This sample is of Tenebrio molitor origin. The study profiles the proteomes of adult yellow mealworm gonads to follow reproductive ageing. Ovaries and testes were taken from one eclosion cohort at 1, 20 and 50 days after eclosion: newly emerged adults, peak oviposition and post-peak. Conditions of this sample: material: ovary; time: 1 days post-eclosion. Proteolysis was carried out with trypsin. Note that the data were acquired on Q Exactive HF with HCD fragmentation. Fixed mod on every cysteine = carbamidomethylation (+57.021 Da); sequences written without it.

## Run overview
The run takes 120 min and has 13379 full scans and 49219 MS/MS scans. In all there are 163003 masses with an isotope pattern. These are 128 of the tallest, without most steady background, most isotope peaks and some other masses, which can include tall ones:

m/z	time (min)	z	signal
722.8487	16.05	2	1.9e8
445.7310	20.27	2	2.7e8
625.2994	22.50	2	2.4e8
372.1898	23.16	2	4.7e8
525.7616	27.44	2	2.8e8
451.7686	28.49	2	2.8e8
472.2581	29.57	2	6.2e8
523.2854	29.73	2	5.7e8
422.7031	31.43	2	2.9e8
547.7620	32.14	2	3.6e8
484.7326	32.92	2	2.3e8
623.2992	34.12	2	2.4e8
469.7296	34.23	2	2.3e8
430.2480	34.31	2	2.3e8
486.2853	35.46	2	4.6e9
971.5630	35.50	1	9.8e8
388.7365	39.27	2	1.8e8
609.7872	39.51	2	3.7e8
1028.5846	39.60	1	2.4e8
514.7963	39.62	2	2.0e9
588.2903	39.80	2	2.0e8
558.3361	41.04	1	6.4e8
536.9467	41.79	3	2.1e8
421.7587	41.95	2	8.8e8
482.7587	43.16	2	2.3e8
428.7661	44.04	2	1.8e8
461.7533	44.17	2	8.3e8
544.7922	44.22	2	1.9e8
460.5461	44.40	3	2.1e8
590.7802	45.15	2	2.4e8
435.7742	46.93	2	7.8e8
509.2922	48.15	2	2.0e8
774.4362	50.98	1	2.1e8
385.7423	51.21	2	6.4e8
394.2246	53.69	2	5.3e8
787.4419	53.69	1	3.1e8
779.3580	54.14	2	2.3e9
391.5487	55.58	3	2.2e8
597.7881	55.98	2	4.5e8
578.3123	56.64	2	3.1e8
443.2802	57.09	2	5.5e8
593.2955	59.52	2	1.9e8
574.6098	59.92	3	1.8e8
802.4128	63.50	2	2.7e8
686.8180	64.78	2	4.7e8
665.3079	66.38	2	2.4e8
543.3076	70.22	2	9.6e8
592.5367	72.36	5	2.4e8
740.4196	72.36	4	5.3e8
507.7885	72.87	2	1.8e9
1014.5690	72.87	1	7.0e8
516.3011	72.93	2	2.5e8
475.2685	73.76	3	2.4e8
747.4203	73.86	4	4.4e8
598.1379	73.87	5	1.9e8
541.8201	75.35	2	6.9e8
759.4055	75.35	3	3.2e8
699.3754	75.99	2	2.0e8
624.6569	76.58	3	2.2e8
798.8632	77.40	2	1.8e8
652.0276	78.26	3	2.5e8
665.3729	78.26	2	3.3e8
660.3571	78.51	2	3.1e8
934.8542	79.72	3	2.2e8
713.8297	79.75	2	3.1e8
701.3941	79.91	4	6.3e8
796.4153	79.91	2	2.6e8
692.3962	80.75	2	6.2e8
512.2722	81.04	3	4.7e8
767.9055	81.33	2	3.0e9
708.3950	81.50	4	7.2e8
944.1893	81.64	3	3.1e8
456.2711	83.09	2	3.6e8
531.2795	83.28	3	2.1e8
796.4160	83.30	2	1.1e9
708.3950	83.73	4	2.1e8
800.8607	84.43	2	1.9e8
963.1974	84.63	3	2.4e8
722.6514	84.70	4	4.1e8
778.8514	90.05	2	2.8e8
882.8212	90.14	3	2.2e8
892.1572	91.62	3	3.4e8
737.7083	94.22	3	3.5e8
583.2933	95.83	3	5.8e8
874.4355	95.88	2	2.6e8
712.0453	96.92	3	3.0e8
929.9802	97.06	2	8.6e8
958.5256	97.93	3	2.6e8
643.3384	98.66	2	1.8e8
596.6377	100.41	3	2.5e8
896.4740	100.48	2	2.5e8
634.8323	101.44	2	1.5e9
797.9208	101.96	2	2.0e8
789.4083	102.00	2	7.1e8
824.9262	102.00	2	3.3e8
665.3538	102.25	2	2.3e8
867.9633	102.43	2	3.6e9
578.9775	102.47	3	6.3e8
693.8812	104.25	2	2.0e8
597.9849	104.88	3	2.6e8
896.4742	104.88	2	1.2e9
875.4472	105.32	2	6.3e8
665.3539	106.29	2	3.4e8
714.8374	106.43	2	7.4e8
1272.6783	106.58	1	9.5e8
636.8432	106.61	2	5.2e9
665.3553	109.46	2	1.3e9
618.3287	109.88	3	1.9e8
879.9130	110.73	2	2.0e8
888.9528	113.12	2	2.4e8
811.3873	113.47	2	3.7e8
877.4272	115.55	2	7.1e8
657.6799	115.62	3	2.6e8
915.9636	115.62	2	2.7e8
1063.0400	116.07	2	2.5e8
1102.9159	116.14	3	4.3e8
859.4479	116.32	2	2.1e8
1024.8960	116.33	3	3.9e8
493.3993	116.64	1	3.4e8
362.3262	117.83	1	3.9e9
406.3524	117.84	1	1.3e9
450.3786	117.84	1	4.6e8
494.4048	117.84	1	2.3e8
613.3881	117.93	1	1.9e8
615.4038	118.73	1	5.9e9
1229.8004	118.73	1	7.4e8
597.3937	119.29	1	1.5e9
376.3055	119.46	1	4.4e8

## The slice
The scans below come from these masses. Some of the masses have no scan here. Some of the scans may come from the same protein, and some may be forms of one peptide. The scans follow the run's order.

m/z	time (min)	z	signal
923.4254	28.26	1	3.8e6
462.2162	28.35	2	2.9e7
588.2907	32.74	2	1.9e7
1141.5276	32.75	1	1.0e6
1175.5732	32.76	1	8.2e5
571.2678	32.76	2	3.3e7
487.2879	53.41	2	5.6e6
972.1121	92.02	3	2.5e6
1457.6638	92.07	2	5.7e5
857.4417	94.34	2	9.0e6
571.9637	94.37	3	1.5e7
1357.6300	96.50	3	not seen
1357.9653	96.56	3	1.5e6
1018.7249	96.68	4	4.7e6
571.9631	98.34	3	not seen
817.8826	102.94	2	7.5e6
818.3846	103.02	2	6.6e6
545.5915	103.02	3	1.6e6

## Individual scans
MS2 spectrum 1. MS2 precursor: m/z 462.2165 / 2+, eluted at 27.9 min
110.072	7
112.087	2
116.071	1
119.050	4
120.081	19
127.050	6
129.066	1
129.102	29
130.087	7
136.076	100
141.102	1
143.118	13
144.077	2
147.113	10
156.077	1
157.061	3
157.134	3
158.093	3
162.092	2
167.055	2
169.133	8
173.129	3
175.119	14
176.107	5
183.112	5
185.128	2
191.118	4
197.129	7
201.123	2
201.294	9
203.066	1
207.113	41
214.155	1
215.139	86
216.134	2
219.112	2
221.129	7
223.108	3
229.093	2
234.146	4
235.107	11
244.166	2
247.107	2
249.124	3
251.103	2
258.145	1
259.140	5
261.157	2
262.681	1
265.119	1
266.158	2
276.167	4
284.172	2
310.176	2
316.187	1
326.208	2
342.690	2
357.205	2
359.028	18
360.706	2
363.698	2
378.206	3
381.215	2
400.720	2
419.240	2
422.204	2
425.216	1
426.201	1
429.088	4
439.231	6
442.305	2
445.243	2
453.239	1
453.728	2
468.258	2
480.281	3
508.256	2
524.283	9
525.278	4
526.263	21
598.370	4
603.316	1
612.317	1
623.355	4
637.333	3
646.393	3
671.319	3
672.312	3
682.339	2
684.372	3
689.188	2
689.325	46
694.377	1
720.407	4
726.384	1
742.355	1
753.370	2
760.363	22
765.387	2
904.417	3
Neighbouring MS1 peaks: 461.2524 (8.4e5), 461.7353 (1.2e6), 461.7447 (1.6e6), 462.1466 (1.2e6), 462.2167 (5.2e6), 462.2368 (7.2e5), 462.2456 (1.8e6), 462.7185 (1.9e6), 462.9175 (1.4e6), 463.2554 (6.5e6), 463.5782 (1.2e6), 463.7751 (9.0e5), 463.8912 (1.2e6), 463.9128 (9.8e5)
Proposed peptide: YAYSYTR
Posterior probability: 99%
Runners-up: none found
From: Uncharacterized protein (GEV33_014425, A0A8J6H507)
Ion assignments: 175.119 -> y1, 276.167 -> y2, 439.231 -> y3, 526.263 -> y4, 689.325 -> y5, 760.363 -> y6, 235.107 -> b2, 158.093 -> y1-NH3, 259.140 -> y2-NH3, 422.204 -> y3-NH3, 508.256 -> y4-H2O, 671.319 -> y5-H2O, 742.355 -> y6-H2O, 207.113 -> a2, 223.108 -> int(YS-CO), 247.107 -> int(YT-H2O), 251.103 -> int(YS), 265.119 -> int(YT), 112.087 -> imm(R-NH3), 136.076 -> imm(Y)

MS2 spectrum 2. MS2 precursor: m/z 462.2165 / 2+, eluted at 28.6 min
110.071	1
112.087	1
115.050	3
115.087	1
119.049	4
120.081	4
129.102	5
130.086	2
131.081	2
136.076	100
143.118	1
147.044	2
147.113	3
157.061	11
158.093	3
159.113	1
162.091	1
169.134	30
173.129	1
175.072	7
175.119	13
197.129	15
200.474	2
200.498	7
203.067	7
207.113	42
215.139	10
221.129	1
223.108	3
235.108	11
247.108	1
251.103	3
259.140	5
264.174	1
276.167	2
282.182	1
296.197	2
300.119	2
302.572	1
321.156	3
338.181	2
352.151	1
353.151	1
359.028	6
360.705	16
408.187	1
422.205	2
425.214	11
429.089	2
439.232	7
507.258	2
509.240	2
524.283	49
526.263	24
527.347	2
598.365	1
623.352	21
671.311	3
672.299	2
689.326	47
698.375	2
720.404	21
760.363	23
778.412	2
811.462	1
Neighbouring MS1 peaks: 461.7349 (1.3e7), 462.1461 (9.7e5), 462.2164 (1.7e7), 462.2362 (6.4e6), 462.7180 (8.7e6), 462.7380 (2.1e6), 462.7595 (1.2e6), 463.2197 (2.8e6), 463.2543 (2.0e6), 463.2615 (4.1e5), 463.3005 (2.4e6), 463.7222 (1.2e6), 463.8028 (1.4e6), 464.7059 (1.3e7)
Same precursor as scan 1. Shared peaks include scan 1's b2, y1, y2, y3, y4, y5 and y6.
Proposed peptide: YAYSYTR
Posterior probability: 99%
Runners-up: none found
From: Uncharacterized protein (GEV33_014425, A0A8J6H507)
Ion assignments: 175.119 -> y1, 276.167 -> y2, 439.232 -> y3, 526.263 -> y4, 689.326 -> y5, 760.363 -> y6, 235.108 -> b2, 158.093 -> y1-NH3, 259.140 -> y2-NH3, 422.205 -> y3-NH3, 509.240 -> y4-NH3, 671.311 -> y5-H2O, 672.299 -> y5-NH3, 207.113 -> a2, 223.108 -> int(YS-CO), 251.103 -> int(YS), 352.151 -> int(SYT), 112.087 -> imm(R-NH3), 136.076 -> imm(Y)
Probable co-eluting peptide: SDPVVSYR, charge 2, m/z 461.73; its peaks: 203.067 -> b2, 300.119 -> b3, 338.181 -> y2, 425.214 -> y3, 524.283 -> y4, 623.352 -> y5, 720.404 -> y6

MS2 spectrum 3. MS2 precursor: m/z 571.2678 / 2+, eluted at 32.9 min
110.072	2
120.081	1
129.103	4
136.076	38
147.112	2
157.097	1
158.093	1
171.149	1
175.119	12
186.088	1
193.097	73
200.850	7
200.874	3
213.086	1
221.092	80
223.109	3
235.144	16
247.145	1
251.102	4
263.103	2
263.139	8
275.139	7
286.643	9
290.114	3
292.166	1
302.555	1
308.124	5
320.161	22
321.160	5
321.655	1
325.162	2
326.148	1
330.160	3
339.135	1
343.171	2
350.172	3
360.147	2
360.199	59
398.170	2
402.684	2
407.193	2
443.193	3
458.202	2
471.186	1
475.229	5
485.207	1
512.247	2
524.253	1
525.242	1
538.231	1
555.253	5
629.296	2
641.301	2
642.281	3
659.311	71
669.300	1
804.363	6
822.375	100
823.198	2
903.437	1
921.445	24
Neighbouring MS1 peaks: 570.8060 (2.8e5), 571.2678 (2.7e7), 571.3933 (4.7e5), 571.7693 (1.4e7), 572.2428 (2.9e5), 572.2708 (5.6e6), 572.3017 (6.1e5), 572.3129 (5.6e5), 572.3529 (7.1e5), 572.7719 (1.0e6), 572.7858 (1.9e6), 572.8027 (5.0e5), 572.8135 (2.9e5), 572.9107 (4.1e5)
Proposed peptide: GYVYSPDGQR
Posterior probability: 98%
Runners-up: none found
From: Uncharacterized protein (GEV33_014425, A0A8J6H507)
Ion assignments: 175.119 -> y1, 360.199 -> y3, 475.229 -> y4, 286.643 -> y5++, 659.311 -> y6, 330.160 -> y6++, 822.375 -> y7, 921.445 -> y8, 221.092 -> b2, 320.161 -> b3, 158.093 -> y1-NH3, 343.171 -> y3-NH3, 458.202 -> y4-NH3, 555.253 -> y5-NH3, 641.301 -> y6-H2O, 642.281 -> y6-NH3, 804.363 -> y7-H2O, 402.684 -> y7-H2O++, 903.437 -> y8-H2O, 193.097 -> a2, 292.166 -> a3, 186.088 -> int(GQ), 213.086 -> int(PD), 223.109 -> int(YS-CO), 235.144 -> int(YV-CO), 251.102 -> int(YS), 263.139 -> int(YV), 350.172 -> int(VYS), 398.170 -> int(PDGQ), 136.076 -> imm(Y)

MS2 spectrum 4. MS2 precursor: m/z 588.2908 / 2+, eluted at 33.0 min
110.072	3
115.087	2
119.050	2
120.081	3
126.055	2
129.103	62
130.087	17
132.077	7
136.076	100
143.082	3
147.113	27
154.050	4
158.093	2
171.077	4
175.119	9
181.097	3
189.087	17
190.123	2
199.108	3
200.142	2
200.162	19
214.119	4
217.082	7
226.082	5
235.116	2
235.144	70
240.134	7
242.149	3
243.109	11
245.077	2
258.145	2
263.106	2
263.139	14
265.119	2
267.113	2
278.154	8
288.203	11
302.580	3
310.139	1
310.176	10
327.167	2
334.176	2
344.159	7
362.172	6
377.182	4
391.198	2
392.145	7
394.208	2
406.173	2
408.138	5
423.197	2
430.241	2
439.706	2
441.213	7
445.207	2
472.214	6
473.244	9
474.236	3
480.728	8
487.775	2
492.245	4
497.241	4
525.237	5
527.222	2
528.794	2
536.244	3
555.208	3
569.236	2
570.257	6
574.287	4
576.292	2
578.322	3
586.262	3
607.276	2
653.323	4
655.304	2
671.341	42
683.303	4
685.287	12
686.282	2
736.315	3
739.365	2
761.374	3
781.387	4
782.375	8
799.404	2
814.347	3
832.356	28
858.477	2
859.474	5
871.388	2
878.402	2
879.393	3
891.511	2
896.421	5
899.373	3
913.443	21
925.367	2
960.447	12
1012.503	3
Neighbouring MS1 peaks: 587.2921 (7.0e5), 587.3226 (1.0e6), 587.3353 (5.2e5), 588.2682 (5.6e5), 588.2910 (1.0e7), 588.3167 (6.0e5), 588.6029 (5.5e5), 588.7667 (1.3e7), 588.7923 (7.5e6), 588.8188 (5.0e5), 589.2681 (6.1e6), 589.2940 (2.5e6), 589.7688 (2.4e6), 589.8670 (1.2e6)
Proposed peptide: YVNQPTYYK
Posterior probability: 99%
Runners-up: none found
From: Uncharacterized protein (GEV33_014425, A0A8J6H507)
Ion assignments: 147.113 -> y1, 310.176 -> y2, 473.244 -> y3, 574.287 -> y4, 671.341 -> y5, 799.404 -> y6, 913.443 -> y7, 1012.503 -> y8, 263.139 -> b2, 377.182 -> b3, 129.103 -> y1-H2O, 130.087 -> y1-NH3, 653.323 -> y5-H2O, 327.167 -> y5-H2O++, 781.387 -> y6-H2O, 782.375 -> y6-NH3, 391.198 -> y6-H2O++, 896.421 -> y7-NH3, 235.144 -> a2, 181.097 -> int(PT-H2O), 199.108 -> int(PT), 214.119 -> int(VN), 243.109 -> int(NQ), 265.119 -> int(TY), 344.159 -> int(PTY-H2O), 362.172 -> int(PTY), 525.237 -> int(PTYY), 136.076 -> imm(Y)
Probable co-eluting peptide: SEKFDEYMK, charge 2, m/z 588.77; its peaks: 217.082 -> b2, 278.154 -> y2, 492.245 -> b4, 570.257 -> y4, 607.276 -> b5, 685.287 -> y5, 736.315 -> b6, 832.356 -> y6, 899.373 -> b7, 960.447 -> y7

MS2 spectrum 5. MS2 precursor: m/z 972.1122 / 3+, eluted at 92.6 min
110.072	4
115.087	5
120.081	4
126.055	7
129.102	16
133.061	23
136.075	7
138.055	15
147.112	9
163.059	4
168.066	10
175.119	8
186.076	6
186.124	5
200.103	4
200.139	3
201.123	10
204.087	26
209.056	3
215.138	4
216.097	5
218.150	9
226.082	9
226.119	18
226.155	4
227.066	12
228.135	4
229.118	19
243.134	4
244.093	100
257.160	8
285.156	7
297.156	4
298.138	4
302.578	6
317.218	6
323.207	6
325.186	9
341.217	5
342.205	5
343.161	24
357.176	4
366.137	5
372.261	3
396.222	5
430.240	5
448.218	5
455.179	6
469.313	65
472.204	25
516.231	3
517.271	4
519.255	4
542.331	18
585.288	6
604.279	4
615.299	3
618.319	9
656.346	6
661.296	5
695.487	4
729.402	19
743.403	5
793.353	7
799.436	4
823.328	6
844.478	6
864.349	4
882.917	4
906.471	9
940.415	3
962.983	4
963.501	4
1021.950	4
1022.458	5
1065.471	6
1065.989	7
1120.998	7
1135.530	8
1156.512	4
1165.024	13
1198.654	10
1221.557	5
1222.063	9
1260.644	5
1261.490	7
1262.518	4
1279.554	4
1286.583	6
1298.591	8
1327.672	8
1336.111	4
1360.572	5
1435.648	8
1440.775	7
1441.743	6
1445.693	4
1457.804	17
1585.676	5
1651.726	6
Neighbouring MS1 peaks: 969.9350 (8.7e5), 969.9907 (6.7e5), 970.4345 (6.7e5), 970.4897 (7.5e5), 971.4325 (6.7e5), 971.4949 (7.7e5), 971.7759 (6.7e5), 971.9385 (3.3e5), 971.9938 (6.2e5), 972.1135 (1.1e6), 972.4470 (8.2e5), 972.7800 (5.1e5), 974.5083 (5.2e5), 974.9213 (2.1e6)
Proposed peptide: DQVEIAQSYDISEHYNDYSNPQVAK as its M+1 isotope
Posterior probability: 99%
Runners-up: none found
From: Uncharacterized protein (GEV33_014425, A0A8J6H507)
Ion assignments: 147.112 -> y1, 218.150 -> y2, 317.218 -> y3, 542.331 -> y5, 743.403 -> y7, 906.471 -> y8, 1135.530 -> y10, 1298.591 -> y11, 1435.648 -> y12, 1651.726 -> y14, 882.917 -> y15++, 940.415 -> y16++, 1021.950 -> y17++, 1065.471 -> y18++, 1165.024 -> y20++, 1221.557 -> y21++, 244.093 -> b2, 343.161 -> b3, 472.204 -> b4, 585.288 -> b5, 129.102 -> y1-H2O, 200.139 -> y2-H2O, 201.123 -> y2-NH3, 1120.998 -> y19-NH3++, 1156.512 -> y20-NH3++, 226.082 -> b2-H2O, 227.066 -> b2-NH3, 455.179 -> b4-NH3, 216.097 -> a2, 325.186 -> int(PQV), 357.176 -> int(QVE), 396.222 -> int(PQVA), 110.072 -> imm(H), 136.075 -> imm(Y), 1022.458 -> y17++ iso1, 1222.063 -> y21++ iso1

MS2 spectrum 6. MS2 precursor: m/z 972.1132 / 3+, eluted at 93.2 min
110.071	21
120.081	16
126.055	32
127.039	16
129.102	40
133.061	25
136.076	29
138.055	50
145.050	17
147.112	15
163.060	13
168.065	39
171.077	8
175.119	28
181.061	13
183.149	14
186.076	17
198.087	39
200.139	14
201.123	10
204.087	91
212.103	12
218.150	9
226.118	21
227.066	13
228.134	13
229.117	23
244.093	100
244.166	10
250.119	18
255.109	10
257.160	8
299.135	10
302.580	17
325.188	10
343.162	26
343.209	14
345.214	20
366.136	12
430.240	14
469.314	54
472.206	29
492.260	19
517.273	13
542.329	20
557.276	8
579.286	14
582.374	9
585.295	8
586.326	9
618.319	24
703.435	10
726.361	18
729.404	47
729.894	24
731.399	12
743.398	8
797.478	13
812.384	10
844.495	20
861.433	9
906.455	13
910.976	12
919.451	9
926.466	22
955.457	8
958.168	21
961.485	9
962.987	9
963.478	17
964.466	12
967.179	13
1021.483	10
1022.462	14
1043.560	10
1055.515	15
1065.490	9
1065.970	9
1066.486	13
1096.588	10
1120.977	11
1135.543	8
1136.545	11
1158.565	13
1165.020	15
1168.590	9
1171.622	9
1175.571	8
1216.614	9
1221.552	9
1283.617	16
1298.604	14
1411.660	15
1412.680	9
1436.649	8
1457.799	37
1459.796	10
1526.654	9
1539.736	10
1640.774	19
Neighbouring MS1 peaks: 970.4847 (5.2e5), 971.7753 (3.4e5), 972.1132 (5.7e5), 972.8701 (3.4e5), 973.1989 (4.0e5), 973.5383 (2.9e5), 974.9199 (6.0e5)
Proposed peptide: DQVEIAQSYDISEHYNDYSNPQVAK as its M+1 isotope
Posterior probability: 99%
Runners-up: none found
From: Uncharacterized protein (GEV33_014425, A0A8J6H507)
Ion assignments: 147.112 -> y1, 218.150 -> y2, 542.329 -> y5, 743.398 -> y7, 906.455 -> y8, 1021.483 -> y9, 1135.543 -> y10, 1298.604 -> y11, 1065.490 -> y18++, 1165.020 -> y20++, 1221.552 -> y21++, 244.093 -> b2, 343.162 -> b3, 472.206 -> b4, 585.295 -> b5, 129.102 -> y1-H2O, 200.139 -> y2-H2O, 201.123 -> y2-NH3, 227.066 -> b2-NH3, 1120.977 -> b19-NH3++, 299.135 -> int(SNP), 325.188 -> int(PQV), 110.071 -> imm(H), 136.076 -> imm(Y), 1136.545 -> y10 iso1

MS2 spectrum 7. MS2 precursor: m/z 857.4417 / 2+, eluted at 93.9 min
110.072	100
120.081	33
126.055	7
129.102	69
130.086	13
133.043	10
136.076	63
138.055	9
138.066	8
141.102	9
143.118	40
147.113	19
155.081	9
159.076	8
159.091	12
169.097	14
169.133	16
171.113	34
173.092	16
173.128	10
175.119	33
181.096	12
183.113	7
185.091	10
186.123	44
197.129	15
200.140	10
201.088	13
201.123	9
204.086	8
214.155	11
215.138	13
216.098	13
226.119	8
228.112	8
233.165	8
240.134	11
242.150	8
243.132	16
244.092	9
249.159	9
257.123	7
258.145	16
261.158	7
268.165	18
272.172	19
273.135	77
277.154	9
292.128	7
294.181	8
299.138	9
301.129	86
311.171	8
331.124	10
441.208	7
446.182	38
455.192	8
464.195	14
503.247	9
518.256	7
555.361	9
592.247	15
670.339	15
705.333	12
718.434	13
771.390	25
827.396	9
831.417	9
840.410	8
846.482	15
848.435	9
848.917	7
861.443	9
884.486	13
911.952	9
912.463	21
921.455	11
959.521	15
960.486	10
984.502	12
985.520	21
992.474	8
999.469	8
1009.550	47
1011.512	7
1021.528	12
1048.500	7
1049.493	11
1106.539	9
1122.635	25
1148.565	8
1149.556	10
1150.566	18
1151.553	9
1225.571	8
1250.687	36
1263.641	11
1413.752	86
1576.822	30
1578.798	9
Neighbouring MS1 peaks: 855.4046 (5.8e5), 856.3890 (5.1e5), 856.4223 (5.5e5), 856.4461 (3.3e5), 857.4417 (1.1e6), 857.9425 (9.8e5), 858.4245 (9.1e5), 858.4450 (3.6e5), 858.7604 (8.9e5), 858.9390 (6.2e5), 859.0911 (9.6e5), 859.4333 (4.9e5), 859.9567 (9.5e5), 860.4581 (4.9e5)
Proposed peptide: HYYQIYQYGLLPR
Posterior probability: 99%
Runners-up: none found
From: Uncharacterized protein (GEV33_014425, A0A8J6H507)
Ion assignments: 175.119 -> y1, 272.172 -> y2, 555.361 -> y5, 718.434 -> y6, 846.482 -> y7, 1009.550 -> y8, 1122.635 -> y9, 1250.687 -> y10, 1413.752 -> y11, 1576.822 -> y12, 301.129 -> b2, 464.195 -> b3, 592.247 -> b4, 705.333 -> b5, 446.182 -> b3-H2O, 273.135 -> a2, 848.435 -> p-H2O++, 848.917 -> p-NH3++, 143.118 -> int(GL-CO), 171.113 -> int(GL), 214.155 -> int(QI-CO), 242.150 -> int(QI), 249.159 -> int(IY-CO), 277.154 -> int(IY), 292.128 -> int(YQ), 455.192 -> int(YYQ), 110.072 -> imm(H), 136.076 -> imm(Y)

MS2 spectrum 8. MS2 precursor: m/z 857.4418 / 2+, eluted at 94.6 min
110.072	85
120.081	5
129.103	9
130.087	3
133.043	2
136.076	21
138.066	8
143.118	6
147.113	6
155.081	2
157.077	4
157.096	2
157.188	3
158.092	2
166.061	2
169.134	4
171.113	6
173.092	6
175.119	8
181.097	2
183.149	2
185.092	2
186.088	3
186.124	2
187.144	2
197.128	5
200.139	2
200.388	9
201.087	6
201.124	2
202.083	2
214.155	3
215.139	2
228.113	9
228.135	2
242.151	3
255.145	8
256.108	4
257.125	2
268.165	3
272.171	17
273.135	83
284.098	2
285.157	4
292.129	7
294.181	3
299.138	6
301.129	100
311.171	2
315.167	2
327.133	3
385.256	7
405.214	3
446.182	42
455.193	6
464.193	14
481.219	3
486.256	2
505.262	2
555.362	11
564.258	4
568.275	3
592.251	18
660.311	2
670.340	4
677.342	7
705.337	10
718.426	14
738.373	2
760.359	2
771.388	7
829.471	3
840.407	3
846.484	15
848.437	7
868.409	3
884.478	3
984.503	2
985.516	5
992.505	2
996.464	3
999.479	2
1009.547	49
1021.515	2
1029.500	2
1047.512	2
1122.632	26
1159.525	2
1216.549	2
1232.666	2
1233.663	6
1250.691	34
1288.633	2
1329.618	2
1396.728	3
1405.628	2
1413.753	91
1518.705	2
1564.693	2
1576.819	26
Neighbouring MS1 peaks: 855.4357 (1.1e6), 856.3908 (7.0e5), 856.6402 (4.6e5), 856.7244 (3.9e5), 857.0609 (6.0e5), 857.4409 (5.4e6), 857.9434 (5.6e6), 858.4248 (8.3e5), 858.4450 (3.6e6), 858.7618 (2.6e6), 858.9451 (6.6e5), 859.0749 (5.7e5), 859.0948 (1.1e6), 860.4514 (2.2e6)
The same precursor as scan 7. The peaks in common include that scan's y5, y6, y7, y8, y9, y10, y11 and y12.
Proposed peptide: HYYQIYQYGLLPR
Posterior probability: 99%
Runners-up: none found
From: Uncharacterized protein (GEV33_014425, A0A8J6H507)
Ion assignments: 175.119 -> y1, 272.171 -> y2, 385.256 -> y3, 555.362 -> y5, 718.426 -> y6, 846.484 -> y7, 1009.547 -> y8, 1122.632 -> y9, 1250.691 -> y10, 1413.753 -> y11, 1576.819 -> y12, 301.129 -> b2, 464.193 -> b3, 592.251 -> b4, 705.337 -> b5, 996.464 -> b7, 1159.525 -> b8, 1216.549 -> b9, 1329.618 -> b10, 158.092 -> y1-NH3, 255.145 -> y2-NH3, 1233.663 -> y10-NH3, 1396.728 -> y11-NH3, 446.182 -> b3-H2O, 273.135 -> a2, 564.258 -> a4, 677.342 -> a5, 848.437 -> p-H2O++, 143.118 -> int(GL-CO), 171.113 -> int(GL), 214.155 -> int(QI-CO), 242.151 -> int(QI), 292.129 -> int(YQ), 299.138 -> int(YY-CO), 327.133 -> int(YY), 405.214 -> int(YQI), 455.193 -> int(YYQ), 568.275 -> int(YYQI), 110.072 -> imm(H), 136.076 -> imm(Y)

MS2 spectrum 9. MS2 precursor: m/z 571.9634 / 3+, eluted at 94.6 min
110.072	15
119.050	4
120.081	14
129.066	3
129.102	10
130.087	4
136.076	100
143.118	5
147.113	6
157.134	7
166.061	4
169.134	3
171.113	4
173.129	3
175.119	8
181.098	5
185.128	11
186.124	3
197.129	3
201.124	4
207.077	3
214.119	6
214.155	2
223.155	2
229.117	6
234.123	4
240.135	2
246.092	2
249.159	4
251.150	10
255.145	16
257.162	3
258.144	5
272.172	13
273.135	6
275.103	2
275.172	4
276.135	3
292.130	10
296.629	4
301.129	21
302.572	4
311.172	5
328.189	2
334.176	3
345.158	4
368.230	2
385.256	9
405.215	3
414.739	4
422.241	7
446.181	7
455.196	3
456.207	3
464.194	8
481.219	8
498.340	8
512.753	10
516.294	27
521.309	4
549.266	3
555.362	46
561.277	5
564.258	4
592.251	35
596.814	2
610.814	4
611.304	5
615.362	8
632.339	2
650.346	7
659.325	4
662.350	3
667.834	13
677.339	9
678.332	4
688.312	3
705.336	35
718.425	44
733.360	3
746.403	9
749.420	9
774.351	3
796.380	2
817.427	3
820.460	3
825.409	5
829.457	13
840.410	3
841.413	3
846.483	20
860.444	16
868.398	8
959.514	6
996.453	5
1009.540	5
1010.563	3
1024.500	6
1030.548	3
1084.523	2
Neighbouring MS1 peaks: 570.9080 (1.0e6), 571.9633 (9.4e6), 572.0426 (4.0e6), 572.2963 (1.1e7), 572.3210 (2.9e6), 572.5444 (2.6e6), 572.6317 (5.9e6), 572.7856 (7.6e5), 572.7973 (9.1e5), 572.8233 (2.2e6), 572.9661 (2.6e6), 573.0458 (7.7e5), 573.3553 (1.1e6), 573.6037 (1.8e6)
The same neutral mass as scan 7, in a different charge state. The peaks in common include that scan's b4, b5, y1, y2, y5, y6, y7 and y8.
Proposed peptide: HYYQIYQYGLLPR
Posterior probability: 99%
Runners-up: none found
From: Uncharacterized protein (GEV33_014425, A0A8J6H507)
Ion assignments: 175.119 -> y1, 272.172 -> y2, 385.256 -> y3, 498.340 -> y4, 555.362 -> y5, 718.425 -> y6, 846.483 -> y7, 1009.540 -> y8, 301.129 -> b2, 464.194 -> b3, 592.251 -> b4, 296.629 -> b4++, 705.336 -> b5, 868.398 -> b6, 996.453 -> b7, 255.145 -> y2-NH3, 368.230 -> y3-NH3, 829.457 -> y7-NH3, 446.181 -> b3-H2O, 688.312 -> b5-NH3, 273.135 -> a2, 564.258 -> a4, 677.339 -> a5, 143.118 -> int(GL-CO), 171.113 -> int(GL), 292.130 -> int(YQ), 334.176 -> int(YGL), 405.215 -> int(YQI), 455.196 -> int(YYQ), 110.072 -> imm(H), 136.076 -> imm(Y)

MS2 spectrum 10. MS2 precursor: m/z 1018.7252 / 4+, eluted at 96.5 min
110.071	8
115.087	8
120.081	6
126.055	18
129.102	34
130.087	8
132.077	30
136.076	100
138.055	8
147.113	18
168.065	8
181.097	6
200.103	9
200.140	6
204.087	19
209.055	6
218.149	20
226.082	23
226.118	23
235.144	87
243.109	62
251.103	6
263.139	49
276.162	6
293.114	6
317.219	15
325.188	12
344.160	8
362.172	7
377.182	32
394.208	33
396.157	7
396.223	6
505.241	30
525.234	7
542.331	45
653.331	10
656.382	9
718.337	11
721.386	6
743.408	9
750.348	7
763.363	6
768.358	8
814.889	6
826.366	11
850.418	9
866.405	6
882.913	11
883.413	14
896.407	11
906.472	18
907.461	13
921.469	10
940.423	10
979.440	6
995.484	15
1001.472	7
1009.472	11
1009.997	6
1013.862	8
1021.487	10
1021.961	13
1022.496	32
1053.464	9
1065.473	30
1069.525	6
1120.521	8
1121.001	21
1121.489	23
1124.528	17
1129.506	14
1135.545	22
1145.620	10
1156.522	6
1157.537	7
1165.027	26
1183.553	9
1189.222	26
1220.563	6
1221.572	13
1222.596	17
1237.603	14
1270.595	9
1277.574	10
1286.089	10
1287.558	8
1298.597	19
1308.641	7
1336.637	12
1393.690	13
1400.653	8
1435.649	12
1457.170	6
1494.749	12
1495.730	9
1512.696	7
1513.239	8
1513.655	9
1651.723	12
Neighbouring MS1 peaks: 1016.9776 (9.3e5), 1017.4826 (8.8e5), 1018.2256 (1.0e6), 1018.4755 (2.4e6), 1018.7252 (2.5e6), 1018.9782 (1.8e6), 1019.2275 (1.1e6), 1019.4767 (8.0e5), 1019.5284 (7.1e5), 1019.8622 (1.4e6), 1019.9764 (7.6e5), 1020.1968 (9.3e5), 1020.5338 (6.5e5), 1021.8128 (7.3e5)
Proposed peptide: YVNQPTYYKDQVEIAQSYDISEHYNDYSNPQVAK as its M+2 isotope
Posterior probability: 99%
Runners-up: none found
From: Uncharacterized protein (GEV33_014425, A0A8J6H507)
Ion assignments: 147.113 -> y1, 218.149 -> y2, 317.219 -> y3, 542.331 -> y5, 656.382 -> y6, 743.408 -> y7, 906.472 -> y8, 1021.487 -> y9, 1135.545 -> y10, 1298.597 -> y11, 1435.649 -> y12, 718.337 -> y12++, 1651.723 -> y14, 826.366 -> y14++, 882.913 -> y15++, 940.423 -> y16++, 1021.961 -> y17++, 1065.473 -> y18++, 1129.506 -> y19++, 1165.027 -> y20++, 1221.572 -> y21++, 1286.089 -> y22++, 1457.170 -> y25++, 1189.222 -> y30+++, 263.139 -> b2, 377.182 -> b3, 505.241 -> b4, 866.405 -> b7, 1400.653 -> b11, 750.348 -> b12++, 814.889 -> b13++, 129.102 -> y1-H2O, 130.087 -> y1-NH3, 200.140 -> y2-H2O, 1121.001 -> y19-NH3++, 1156.522 -> y20-NH3++, 1277.574 -> y22-NH3++, 1512.696 -> y26-NH3++, 235.144 -> a2, 200.103 -> int(AQ), 226.118 -> int(QP), 243.109 -> int(NQ), 251.103 -> int(SY), 325.188 -> int(PQV), 344.160 -> int(PTY-H2O), 362.172 -> int(PTY), 396.223 -> int(PQVA), 525.234 -> int(PTYY), 653.331 -> int(PTYYK), 768.358 -> int(PTYYKD), 110.071 -> imm(H), 136.076 -> imm(Y), 883.413 -> y15++ iso1, 1022.496 -> y9 iso1

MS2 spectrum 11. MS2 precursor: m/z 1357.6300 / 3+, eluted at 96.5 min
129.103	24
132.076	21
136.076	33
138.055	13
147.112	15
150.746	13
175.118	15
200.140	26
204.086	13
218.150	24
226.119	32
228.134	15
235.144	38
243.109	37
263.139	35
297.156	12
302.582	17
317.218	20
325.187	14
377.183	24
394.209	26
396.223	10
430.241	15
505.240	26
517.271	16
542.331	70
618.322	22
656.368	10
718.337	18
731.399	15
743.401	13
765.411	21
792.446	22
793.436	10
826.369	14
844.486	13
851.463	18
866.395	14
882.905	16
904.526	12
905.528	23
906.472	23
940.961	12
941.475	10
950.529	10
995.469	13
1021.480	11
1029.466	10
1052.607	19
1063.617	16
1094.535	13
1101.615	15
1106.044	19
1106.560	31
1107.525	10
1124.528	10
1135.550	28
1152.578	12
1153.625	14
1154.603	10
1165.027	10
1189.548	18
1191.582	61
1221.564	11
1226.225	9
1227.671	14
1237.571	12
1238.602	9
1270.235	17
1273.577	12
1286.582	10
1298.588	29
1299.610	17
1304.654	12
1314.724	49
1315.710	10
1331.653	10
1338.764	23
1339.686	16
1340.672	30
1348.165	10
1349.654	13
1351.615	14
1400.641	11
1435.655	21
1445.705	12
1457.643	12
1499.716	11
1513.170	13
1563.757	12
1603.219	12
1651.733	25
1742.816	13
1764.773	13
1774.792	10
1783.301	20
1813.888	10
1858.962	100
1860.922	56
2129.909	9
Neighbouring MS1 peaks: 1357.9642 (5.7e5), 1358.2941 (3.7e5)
Proposed peptide: YVNQPTYYKDQVEIAQSYDISEHYNDYSNPQVAK as its M+1 isotope
Posterior probability: 99%
Runners-up: none found
From: Uncharacterized protein (GEV33_014425, A0A8J6H507)
Ion assignments: 147.112 -> y1, 218.150 -> y2, 317.218 -> y3, 542.331 -> y5, 656.368 -> y6, 743.401 -> y7, 906.472 -> y8, 1021.480 -> y9, 1135.550 -> y10, 1298.588 -> y11, 1435.655 -> y12, 718.337 -> y12++, 1651.733 -> y14, 826.369 -> y14++, 882.905 -> y15++, 2129.909 -> y18, 1165.027 -> y20++, 1221.564 -> y21++, 1783.301 -> y30++, 263.139 -> b2, 377.183 -> b3, 505.240 -> b4, 866.395 -> b7, 1029.466 -> b8, 1400.641 -> b11, 1499.716 -> b12, 1764.773 -> b29++, 129.103 -> y1-H2O, 200.140 -> y2-H2O, 1774.792 -> y30-NH3++, 235.144 -> a2, 1351.615 -> p-NH3+++, 325.187 -> int(PQV), 396.223 -> int(PQVA), 136.076 -> imm(Y)

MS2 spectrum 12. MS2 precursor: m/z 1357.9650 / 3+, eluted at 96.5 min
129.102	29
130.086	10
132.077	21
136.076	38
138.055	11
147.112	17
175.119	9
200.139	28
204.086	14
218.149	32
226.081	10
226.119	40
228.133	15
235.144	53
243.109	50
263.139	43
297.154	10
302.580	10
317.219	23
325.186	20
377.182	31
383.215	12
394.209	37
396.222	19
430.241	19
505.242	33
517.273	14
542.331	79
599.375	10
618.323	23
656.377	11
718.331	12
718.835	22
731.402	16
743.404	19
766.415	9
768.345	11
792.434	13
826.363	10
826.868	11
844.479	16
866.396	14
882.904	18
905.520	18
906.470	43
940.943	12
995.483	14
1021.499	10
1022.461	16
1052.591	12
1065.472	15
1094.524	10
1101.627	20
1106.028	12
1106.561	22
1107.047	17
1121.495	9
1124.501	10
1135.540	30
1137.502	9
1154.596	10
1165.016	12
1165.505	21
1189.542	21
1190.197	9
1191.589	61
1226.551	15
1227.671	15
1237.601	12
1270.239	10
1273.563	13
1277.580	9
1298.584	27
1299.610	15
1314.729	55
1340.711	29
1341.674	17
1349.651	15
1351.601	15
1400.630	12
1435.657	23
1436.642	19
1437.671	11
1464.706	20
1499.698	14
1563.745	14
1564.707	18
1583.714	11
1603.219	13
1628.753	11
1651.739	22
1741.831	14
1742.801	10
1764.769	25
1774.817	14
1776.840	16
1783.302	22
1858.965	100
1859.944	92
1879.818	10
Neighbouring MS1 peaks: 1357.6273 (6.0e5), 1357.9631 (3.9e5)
Proposed peptide: YVNQPTYYKDQVEIAQSYDISEHYNDYSNPQVAK as its M+2 isotope
Posterior probability: 99%
Runners-up: none found
From: Uncharacterized protein (GEV33_014425, A0A8J6H507)
Ion assignments: 147.112 -> y1, 218.149 -> y2, 317.219 -> y3, 542.331 -> y5, 656.377 -> y6, 743.404 -> y7, 906.470 -> y8, 1021.499 -> y9, 1135.540 -> y10, 1298.584 -> y11, 1435.657 -> y12, 718.331 -> y12++, 1564.707 -> y13, 1651.739 -> y14, 826.363 -> y14++, 882.904 -> y15++, 1879.818 -> y16, 1065.472 -> y18++, 1165.016 -> y20++, 1783.302 -> y30++, 263.139 -> b2, 377.182 -> b3, 505.242 -> b4, 866.396 -> b7, 1400.630 -> b11, 1499.698 -> b12, 1628.753 -> b13, 1741.831 -> b14, 1764.769 -> b29++, 129.102 -> y1-H2O, 130.086 -> y1-NH3, 200.139 -> y2-H2O, 1277.580 -> y22-NH3++, 1774.817 -> y30-NH3++, 235.144 -> a2, 1351.601 -> p-NH3+++, 325.186 -> int(PQV), 396.222 -> int(PQVA), 136.076 -> imm(Y), 718.835 -> y12++ iso1, 826.868 -> y14++ iso1

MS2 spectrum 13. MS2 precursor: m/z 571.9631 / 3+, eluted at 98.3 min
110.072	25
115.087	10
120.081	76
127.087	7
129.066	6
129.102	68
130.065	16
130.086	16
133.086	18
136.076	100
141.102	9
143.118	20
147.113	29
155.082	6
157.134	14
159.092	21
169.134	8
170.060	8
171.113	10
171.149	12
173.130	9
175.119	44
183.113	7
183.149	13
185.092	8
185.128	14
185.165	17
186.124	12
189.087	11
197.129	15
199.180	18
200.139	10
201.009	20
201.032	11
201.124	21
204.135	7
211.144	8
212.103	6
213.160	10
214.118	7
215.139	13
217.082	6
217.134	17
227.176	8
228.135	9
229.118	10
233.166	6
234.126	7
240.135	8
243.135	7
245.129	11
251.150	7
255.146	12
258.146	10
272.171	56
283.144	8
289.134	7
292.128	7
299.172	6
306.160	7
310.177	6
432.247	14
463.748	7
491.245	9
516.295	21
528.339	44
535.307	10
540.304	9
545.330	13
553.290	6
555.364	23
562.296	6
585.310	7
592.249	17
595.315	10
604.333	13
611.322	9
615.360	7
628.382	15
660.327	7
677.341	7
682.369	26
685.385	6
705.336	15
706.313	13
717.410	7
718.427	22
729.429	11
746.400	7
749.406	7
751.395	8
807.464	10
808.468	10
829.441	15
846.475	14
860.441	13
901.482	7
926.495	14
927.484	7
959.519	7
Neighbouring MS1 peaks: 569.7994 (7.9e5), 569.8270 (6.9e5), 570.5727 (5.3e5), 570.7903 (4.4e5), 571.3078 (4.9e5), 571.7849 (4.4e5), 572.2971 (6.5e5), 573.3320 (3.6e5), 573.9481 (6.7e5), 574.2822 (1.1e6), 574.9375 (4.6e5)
The same precursor as scan 9, but 4 min later. Recurring here: that scan's b4, b5, y1, y2, y5, y6 and y7.
Proposed peptide: HYYQIYQYGLLPR
Posterior probability: 99%
Runners-up: none found
From: Uncharacterized protein (GEV33_014425, A0A8J6H507)
Ion assignments: 175.119 -> y1, 272.171 -> y2, 555.364 -> y5, 718.427 -> y6, 846.475 -> y7, 592.249 -> b4, 705.336 -> b5, 255.146 -> y2-NH3, 677.341 -> a5, 110.072 -> imm(H), 136.076 -> imm(Y)

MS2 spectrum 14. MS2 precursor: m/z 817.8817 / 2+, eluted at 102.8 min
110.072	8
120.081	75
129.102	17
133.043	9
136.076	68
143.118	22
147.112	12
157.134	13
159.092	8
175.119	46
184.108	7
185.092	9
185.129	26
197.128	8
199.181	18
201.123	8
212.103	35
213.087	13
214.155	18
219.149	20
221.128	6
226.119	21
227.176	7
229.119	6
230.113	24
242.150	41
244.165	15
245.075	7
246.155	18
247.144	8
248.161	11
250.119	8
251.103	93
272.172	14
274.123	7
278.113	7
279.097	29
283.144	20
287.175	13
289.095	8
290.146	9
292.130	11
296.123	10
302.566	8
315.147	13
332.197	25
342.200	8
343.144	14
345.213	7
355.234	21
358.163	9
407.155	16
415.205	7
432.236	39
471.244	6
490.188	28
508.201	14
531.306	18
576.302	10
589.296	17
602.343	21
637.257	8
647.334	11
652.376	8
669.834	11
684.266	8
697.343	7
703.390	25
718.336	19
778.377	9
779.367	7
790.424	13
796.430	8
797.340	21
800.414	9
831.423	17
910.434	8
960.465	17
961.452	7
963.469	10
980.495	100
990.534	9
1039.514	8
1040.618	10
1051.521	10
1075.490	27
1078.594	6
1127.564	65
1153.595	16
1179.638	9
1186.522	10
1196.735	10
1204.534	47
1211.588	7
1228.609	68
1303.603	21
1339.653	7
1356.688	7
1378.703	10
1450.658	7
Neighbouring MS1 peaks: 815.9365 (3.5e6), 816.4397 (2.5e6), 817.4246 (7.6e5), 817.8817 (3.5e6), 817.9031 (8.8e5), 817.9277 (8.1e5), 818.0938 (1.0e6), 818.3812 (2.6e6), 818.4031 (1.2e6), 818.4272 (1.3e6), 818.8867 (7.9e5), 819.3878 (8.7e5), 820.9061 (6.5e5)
Proposed peptide: DYQTFYNTAVWAR
Posterior probability: 99%
Runners-up: none found
From: Uncharacterized protein (GEV33_014425, A0A8J6H507)
Ion assignments: 175.119 -> y1, 246.155 -> y2, 432.236 -> y3, 531.306 -> y4, 602.343 -> y5, 703.390 -> y6, 980.495 -> y8, 1127.564 -> y9, 1228.609 -> y10, 279.097 -> b2, 407.155 -> b3, 508.201 -> b4, 415.205 -> y3-NH3, 800.414 -> y7-NH3, 963.469 -> y8-NH3, 1211.588 -> y10-NH3, 1339.653 -> y11-NH3, 669.834 -> y11-H2O++, 490.188 -> b4-H2O, 637.257 -> b5-H2O, 251.103 -> a2, 212.103 -> int(QT-H2O), 230.113 -> int(QT), 250.119 -> int(YN-CO), 278.113 -> int(YN), 292.130 -> int(YQ), 120.081 -> imm(F), 136.076 -> imm(Y), 159.092 -> imm(W)
Probable co-eluting peptide: LAFVEDELEVAEDR, charge 2, m/z 817.90; its peaks: 185.129 -> b2, 290.146 -> y2, 332.197 -> b3, 589.296 -> y5, 718.336 -> y6, 831.423 -> y7, 960.465 -> y8, 1075.490 -> y9, 1204.534 -> y10, 1303.603 -> y11

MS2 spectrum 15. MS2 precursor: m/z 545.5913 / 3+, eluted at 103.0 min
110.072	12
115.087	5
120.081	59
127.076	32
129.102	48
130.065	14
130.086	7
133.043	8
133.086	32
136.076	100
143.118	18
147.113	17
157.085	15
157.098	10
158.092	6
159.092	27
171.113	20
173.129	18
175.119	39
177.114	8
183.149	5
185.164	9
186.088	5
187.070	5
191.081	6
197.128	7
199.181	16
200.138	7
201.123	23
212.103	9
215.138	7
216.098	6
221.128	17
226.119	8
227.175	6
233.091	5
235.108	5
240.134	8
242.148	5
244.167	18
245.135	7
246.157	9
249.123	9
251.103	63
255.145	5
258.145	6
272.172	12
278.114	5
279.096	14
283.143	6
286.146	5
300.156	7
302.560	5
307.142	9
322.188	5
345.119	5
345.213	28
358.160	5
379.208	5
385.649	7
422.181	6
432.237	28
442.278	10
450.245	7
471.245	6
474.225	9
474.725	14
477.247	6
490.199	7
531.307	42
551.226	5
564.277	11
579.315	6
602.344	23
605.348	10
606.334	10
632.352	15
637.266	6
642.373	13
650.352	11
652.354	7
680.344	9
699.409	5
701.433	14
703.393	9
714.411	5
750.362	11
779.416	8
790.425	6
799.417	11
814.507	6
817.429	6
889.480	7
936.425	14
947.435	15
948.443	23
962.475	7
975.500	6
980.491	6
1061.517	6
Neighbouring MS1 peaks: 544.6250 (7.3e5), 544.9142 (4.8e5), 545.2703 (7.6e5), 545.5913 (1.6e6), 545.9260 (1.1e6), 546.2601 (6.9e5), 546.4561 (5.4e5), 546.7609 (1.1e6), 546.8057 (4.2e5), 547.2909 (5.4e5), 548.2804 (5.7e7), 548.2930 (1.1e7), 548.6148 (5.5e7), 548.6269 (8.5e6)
The same neutral mass as scan 14, at another charge and at about the same time. Shared peaks include scan 14's b2, y1, y2, y3, y4, y5, y6 and y8.
Proposed peptide: DYQTFYNTAVWAR
Posterior probability: 99%
Runners-up: none found
From: Uncharacterized protein (GEV33_014425, A0A8J6H507)
Ion assignments: 175.119 -> y1, 246.157 -> y2, 432.237 -> y3, 531.307 -> y4, 602.344 -> y5, 703.393 -> y6, 817.429 -> y7, 980.491 -> y8, 564.277 -> y9++, 279.096 -> b2, 158.092 -> y1-NH3, 799.417 -> y7-H2O, 962.475 -> y8-H2O, 490.199 -> b4-H2O, 637.266 -> b5-H2O, 251.103 -> a2, 120.081 -> imm(F), 136.076 -> imm(Y), 159.092 -> imm(W)

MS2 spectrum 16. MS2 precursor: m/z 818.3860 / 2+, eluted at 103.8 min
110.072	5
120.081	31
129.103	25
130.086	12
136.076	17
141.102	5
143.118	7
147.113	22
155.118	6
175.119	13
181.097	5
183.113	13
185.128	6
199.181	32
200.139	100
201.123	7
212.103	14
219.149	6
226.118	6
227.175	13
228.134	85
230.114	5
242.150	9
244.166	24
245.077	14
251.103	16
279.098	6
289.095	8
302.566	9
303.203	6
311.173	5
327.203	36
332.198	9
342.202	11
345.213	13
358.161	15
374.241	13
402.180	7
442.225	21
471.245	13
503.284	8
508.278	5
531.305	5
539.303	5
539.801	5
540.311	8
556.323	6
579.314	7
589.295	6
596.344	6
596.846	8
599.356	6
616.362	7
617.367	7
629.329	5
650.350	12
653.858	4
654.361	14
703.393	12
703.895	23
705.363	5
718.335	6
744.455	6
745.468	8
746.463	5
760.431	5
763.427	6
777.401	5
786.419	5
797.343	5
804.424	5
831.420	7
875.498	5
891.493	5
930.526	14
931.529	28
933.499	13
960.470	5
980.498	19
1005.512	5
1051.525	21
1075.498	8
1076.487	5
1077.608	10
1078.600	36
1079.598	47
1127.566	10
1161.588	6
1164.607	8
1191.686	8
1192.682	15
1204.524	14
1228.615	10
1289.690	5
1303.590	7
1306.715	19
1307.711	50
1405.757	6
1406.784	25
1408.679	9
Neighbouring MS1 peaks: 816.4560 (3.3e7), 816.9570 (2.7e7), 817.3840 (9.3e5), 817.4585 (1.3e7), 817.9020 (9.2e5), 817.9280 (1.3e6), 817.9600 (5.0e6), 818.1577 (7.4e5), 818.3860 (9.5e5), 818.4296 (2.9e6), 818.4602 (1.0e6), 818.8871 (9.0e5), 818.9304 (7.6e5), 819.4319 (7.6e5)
Proposed peptide: DYQTFYNTAVWAR as its M+1 isotope
Posterior probability: 85%
Runners-up: none found
From: Uncharacterized protein (GEV33_014425, A0A8J6H507)
Ion assignments: 175.119 -> y1, 531.305 -> y4, 703.393 -> y6, 980.498 -> y8, 1127.566 -> y9, 1228.615 -> y10, 279.098 -> b2, 251.103 -> a2, 120.081 -> imm(F), 136.076 -> imm(Y)

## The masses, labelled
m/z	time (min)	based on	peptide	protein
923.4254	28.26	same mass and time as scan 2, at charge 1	YAYSYTR	Uncharacterized protein (A0A8J6H507)
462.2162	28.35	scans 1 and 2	YAYSYTR	Uncharacterized protein (A0A8J6H507)
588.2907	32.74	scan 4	YVNQPTYYK	Uncharacterized protein (A0A8J6H507)
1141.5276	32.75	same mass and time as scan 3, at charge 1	GYVYSPDGQR	Uncharacterized protein (A0A8J6H507)
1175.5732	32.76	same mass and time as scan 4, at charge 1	YVNQPTYYK	Uncharacterized protein (A0A8J6H507)
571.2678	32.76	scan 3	GYVYSPDGQR	Uncharacterized protein (A0A8J6H507)
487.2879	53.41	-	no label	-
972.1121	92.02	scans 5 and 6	DQVEIAQSYDISEHYNDYSNPQVAK as its M+1 isotope	Uncharacterized protein (A0A8J6H507)
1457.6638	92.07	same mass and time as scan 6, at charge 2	DQVEIAQSYDISEHYNDYSNPQVAK as its M+1 isotope	Uncharacterized protein (A0A8J6H507)
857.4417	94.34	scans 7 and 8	HYYQIYQYGLLPR	Uncharacterized protein (A0A8J6H507)
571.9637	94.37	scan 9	HYYQIYQYGLLPR	Uncharacterized protein (A0A8J6H507)
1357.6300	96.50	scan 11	YVNQPTYYKDQVEIAQSYDISEHYNDYSNPQVAK as its M+1 isotope	Uncharacterized protein (A0A8J6H507)
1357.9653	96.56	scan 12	YVNQPTYYKDQVEIAQSYDISEHYNDYSNPQVAK as its M+2 isotope	Uncharacterized protein (A0A8J6H507)
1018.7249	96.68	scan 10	YVNQPTYYKDQVEIAQSYDISEHYNDYSNPQVAK as its M+2 isotope	Uncharacterized protein (A0A8J6H507)
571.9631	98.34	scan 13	HYYQIYQYGLLPR	Uncharacterized protein (A0A8J6H507)
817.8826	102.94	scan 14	DYQTFYNTAVWAR	Uncharacterized protein (A0A8J6H507)
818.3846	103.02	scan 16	DYQTFYNTAVWAR as its M+1 isotope	Uncharacterized protein (A0A8J6H507)
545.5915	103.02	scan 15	DYQTFYNTAVWAR	Uncharacterized protein (A0A8J6H507)

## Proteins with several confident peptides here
- Scans 1, 2, 3, 4, 5, 6, 7, 8, 9, 10, 11, 12, 13, 14, 15 and 16: 7 peptides of Uncharacterized protein (GEV33_014425, A0A8J6H507). These scans cover residues 42-88, 115-127, 331-337 and 352-361 of its 2157 residues.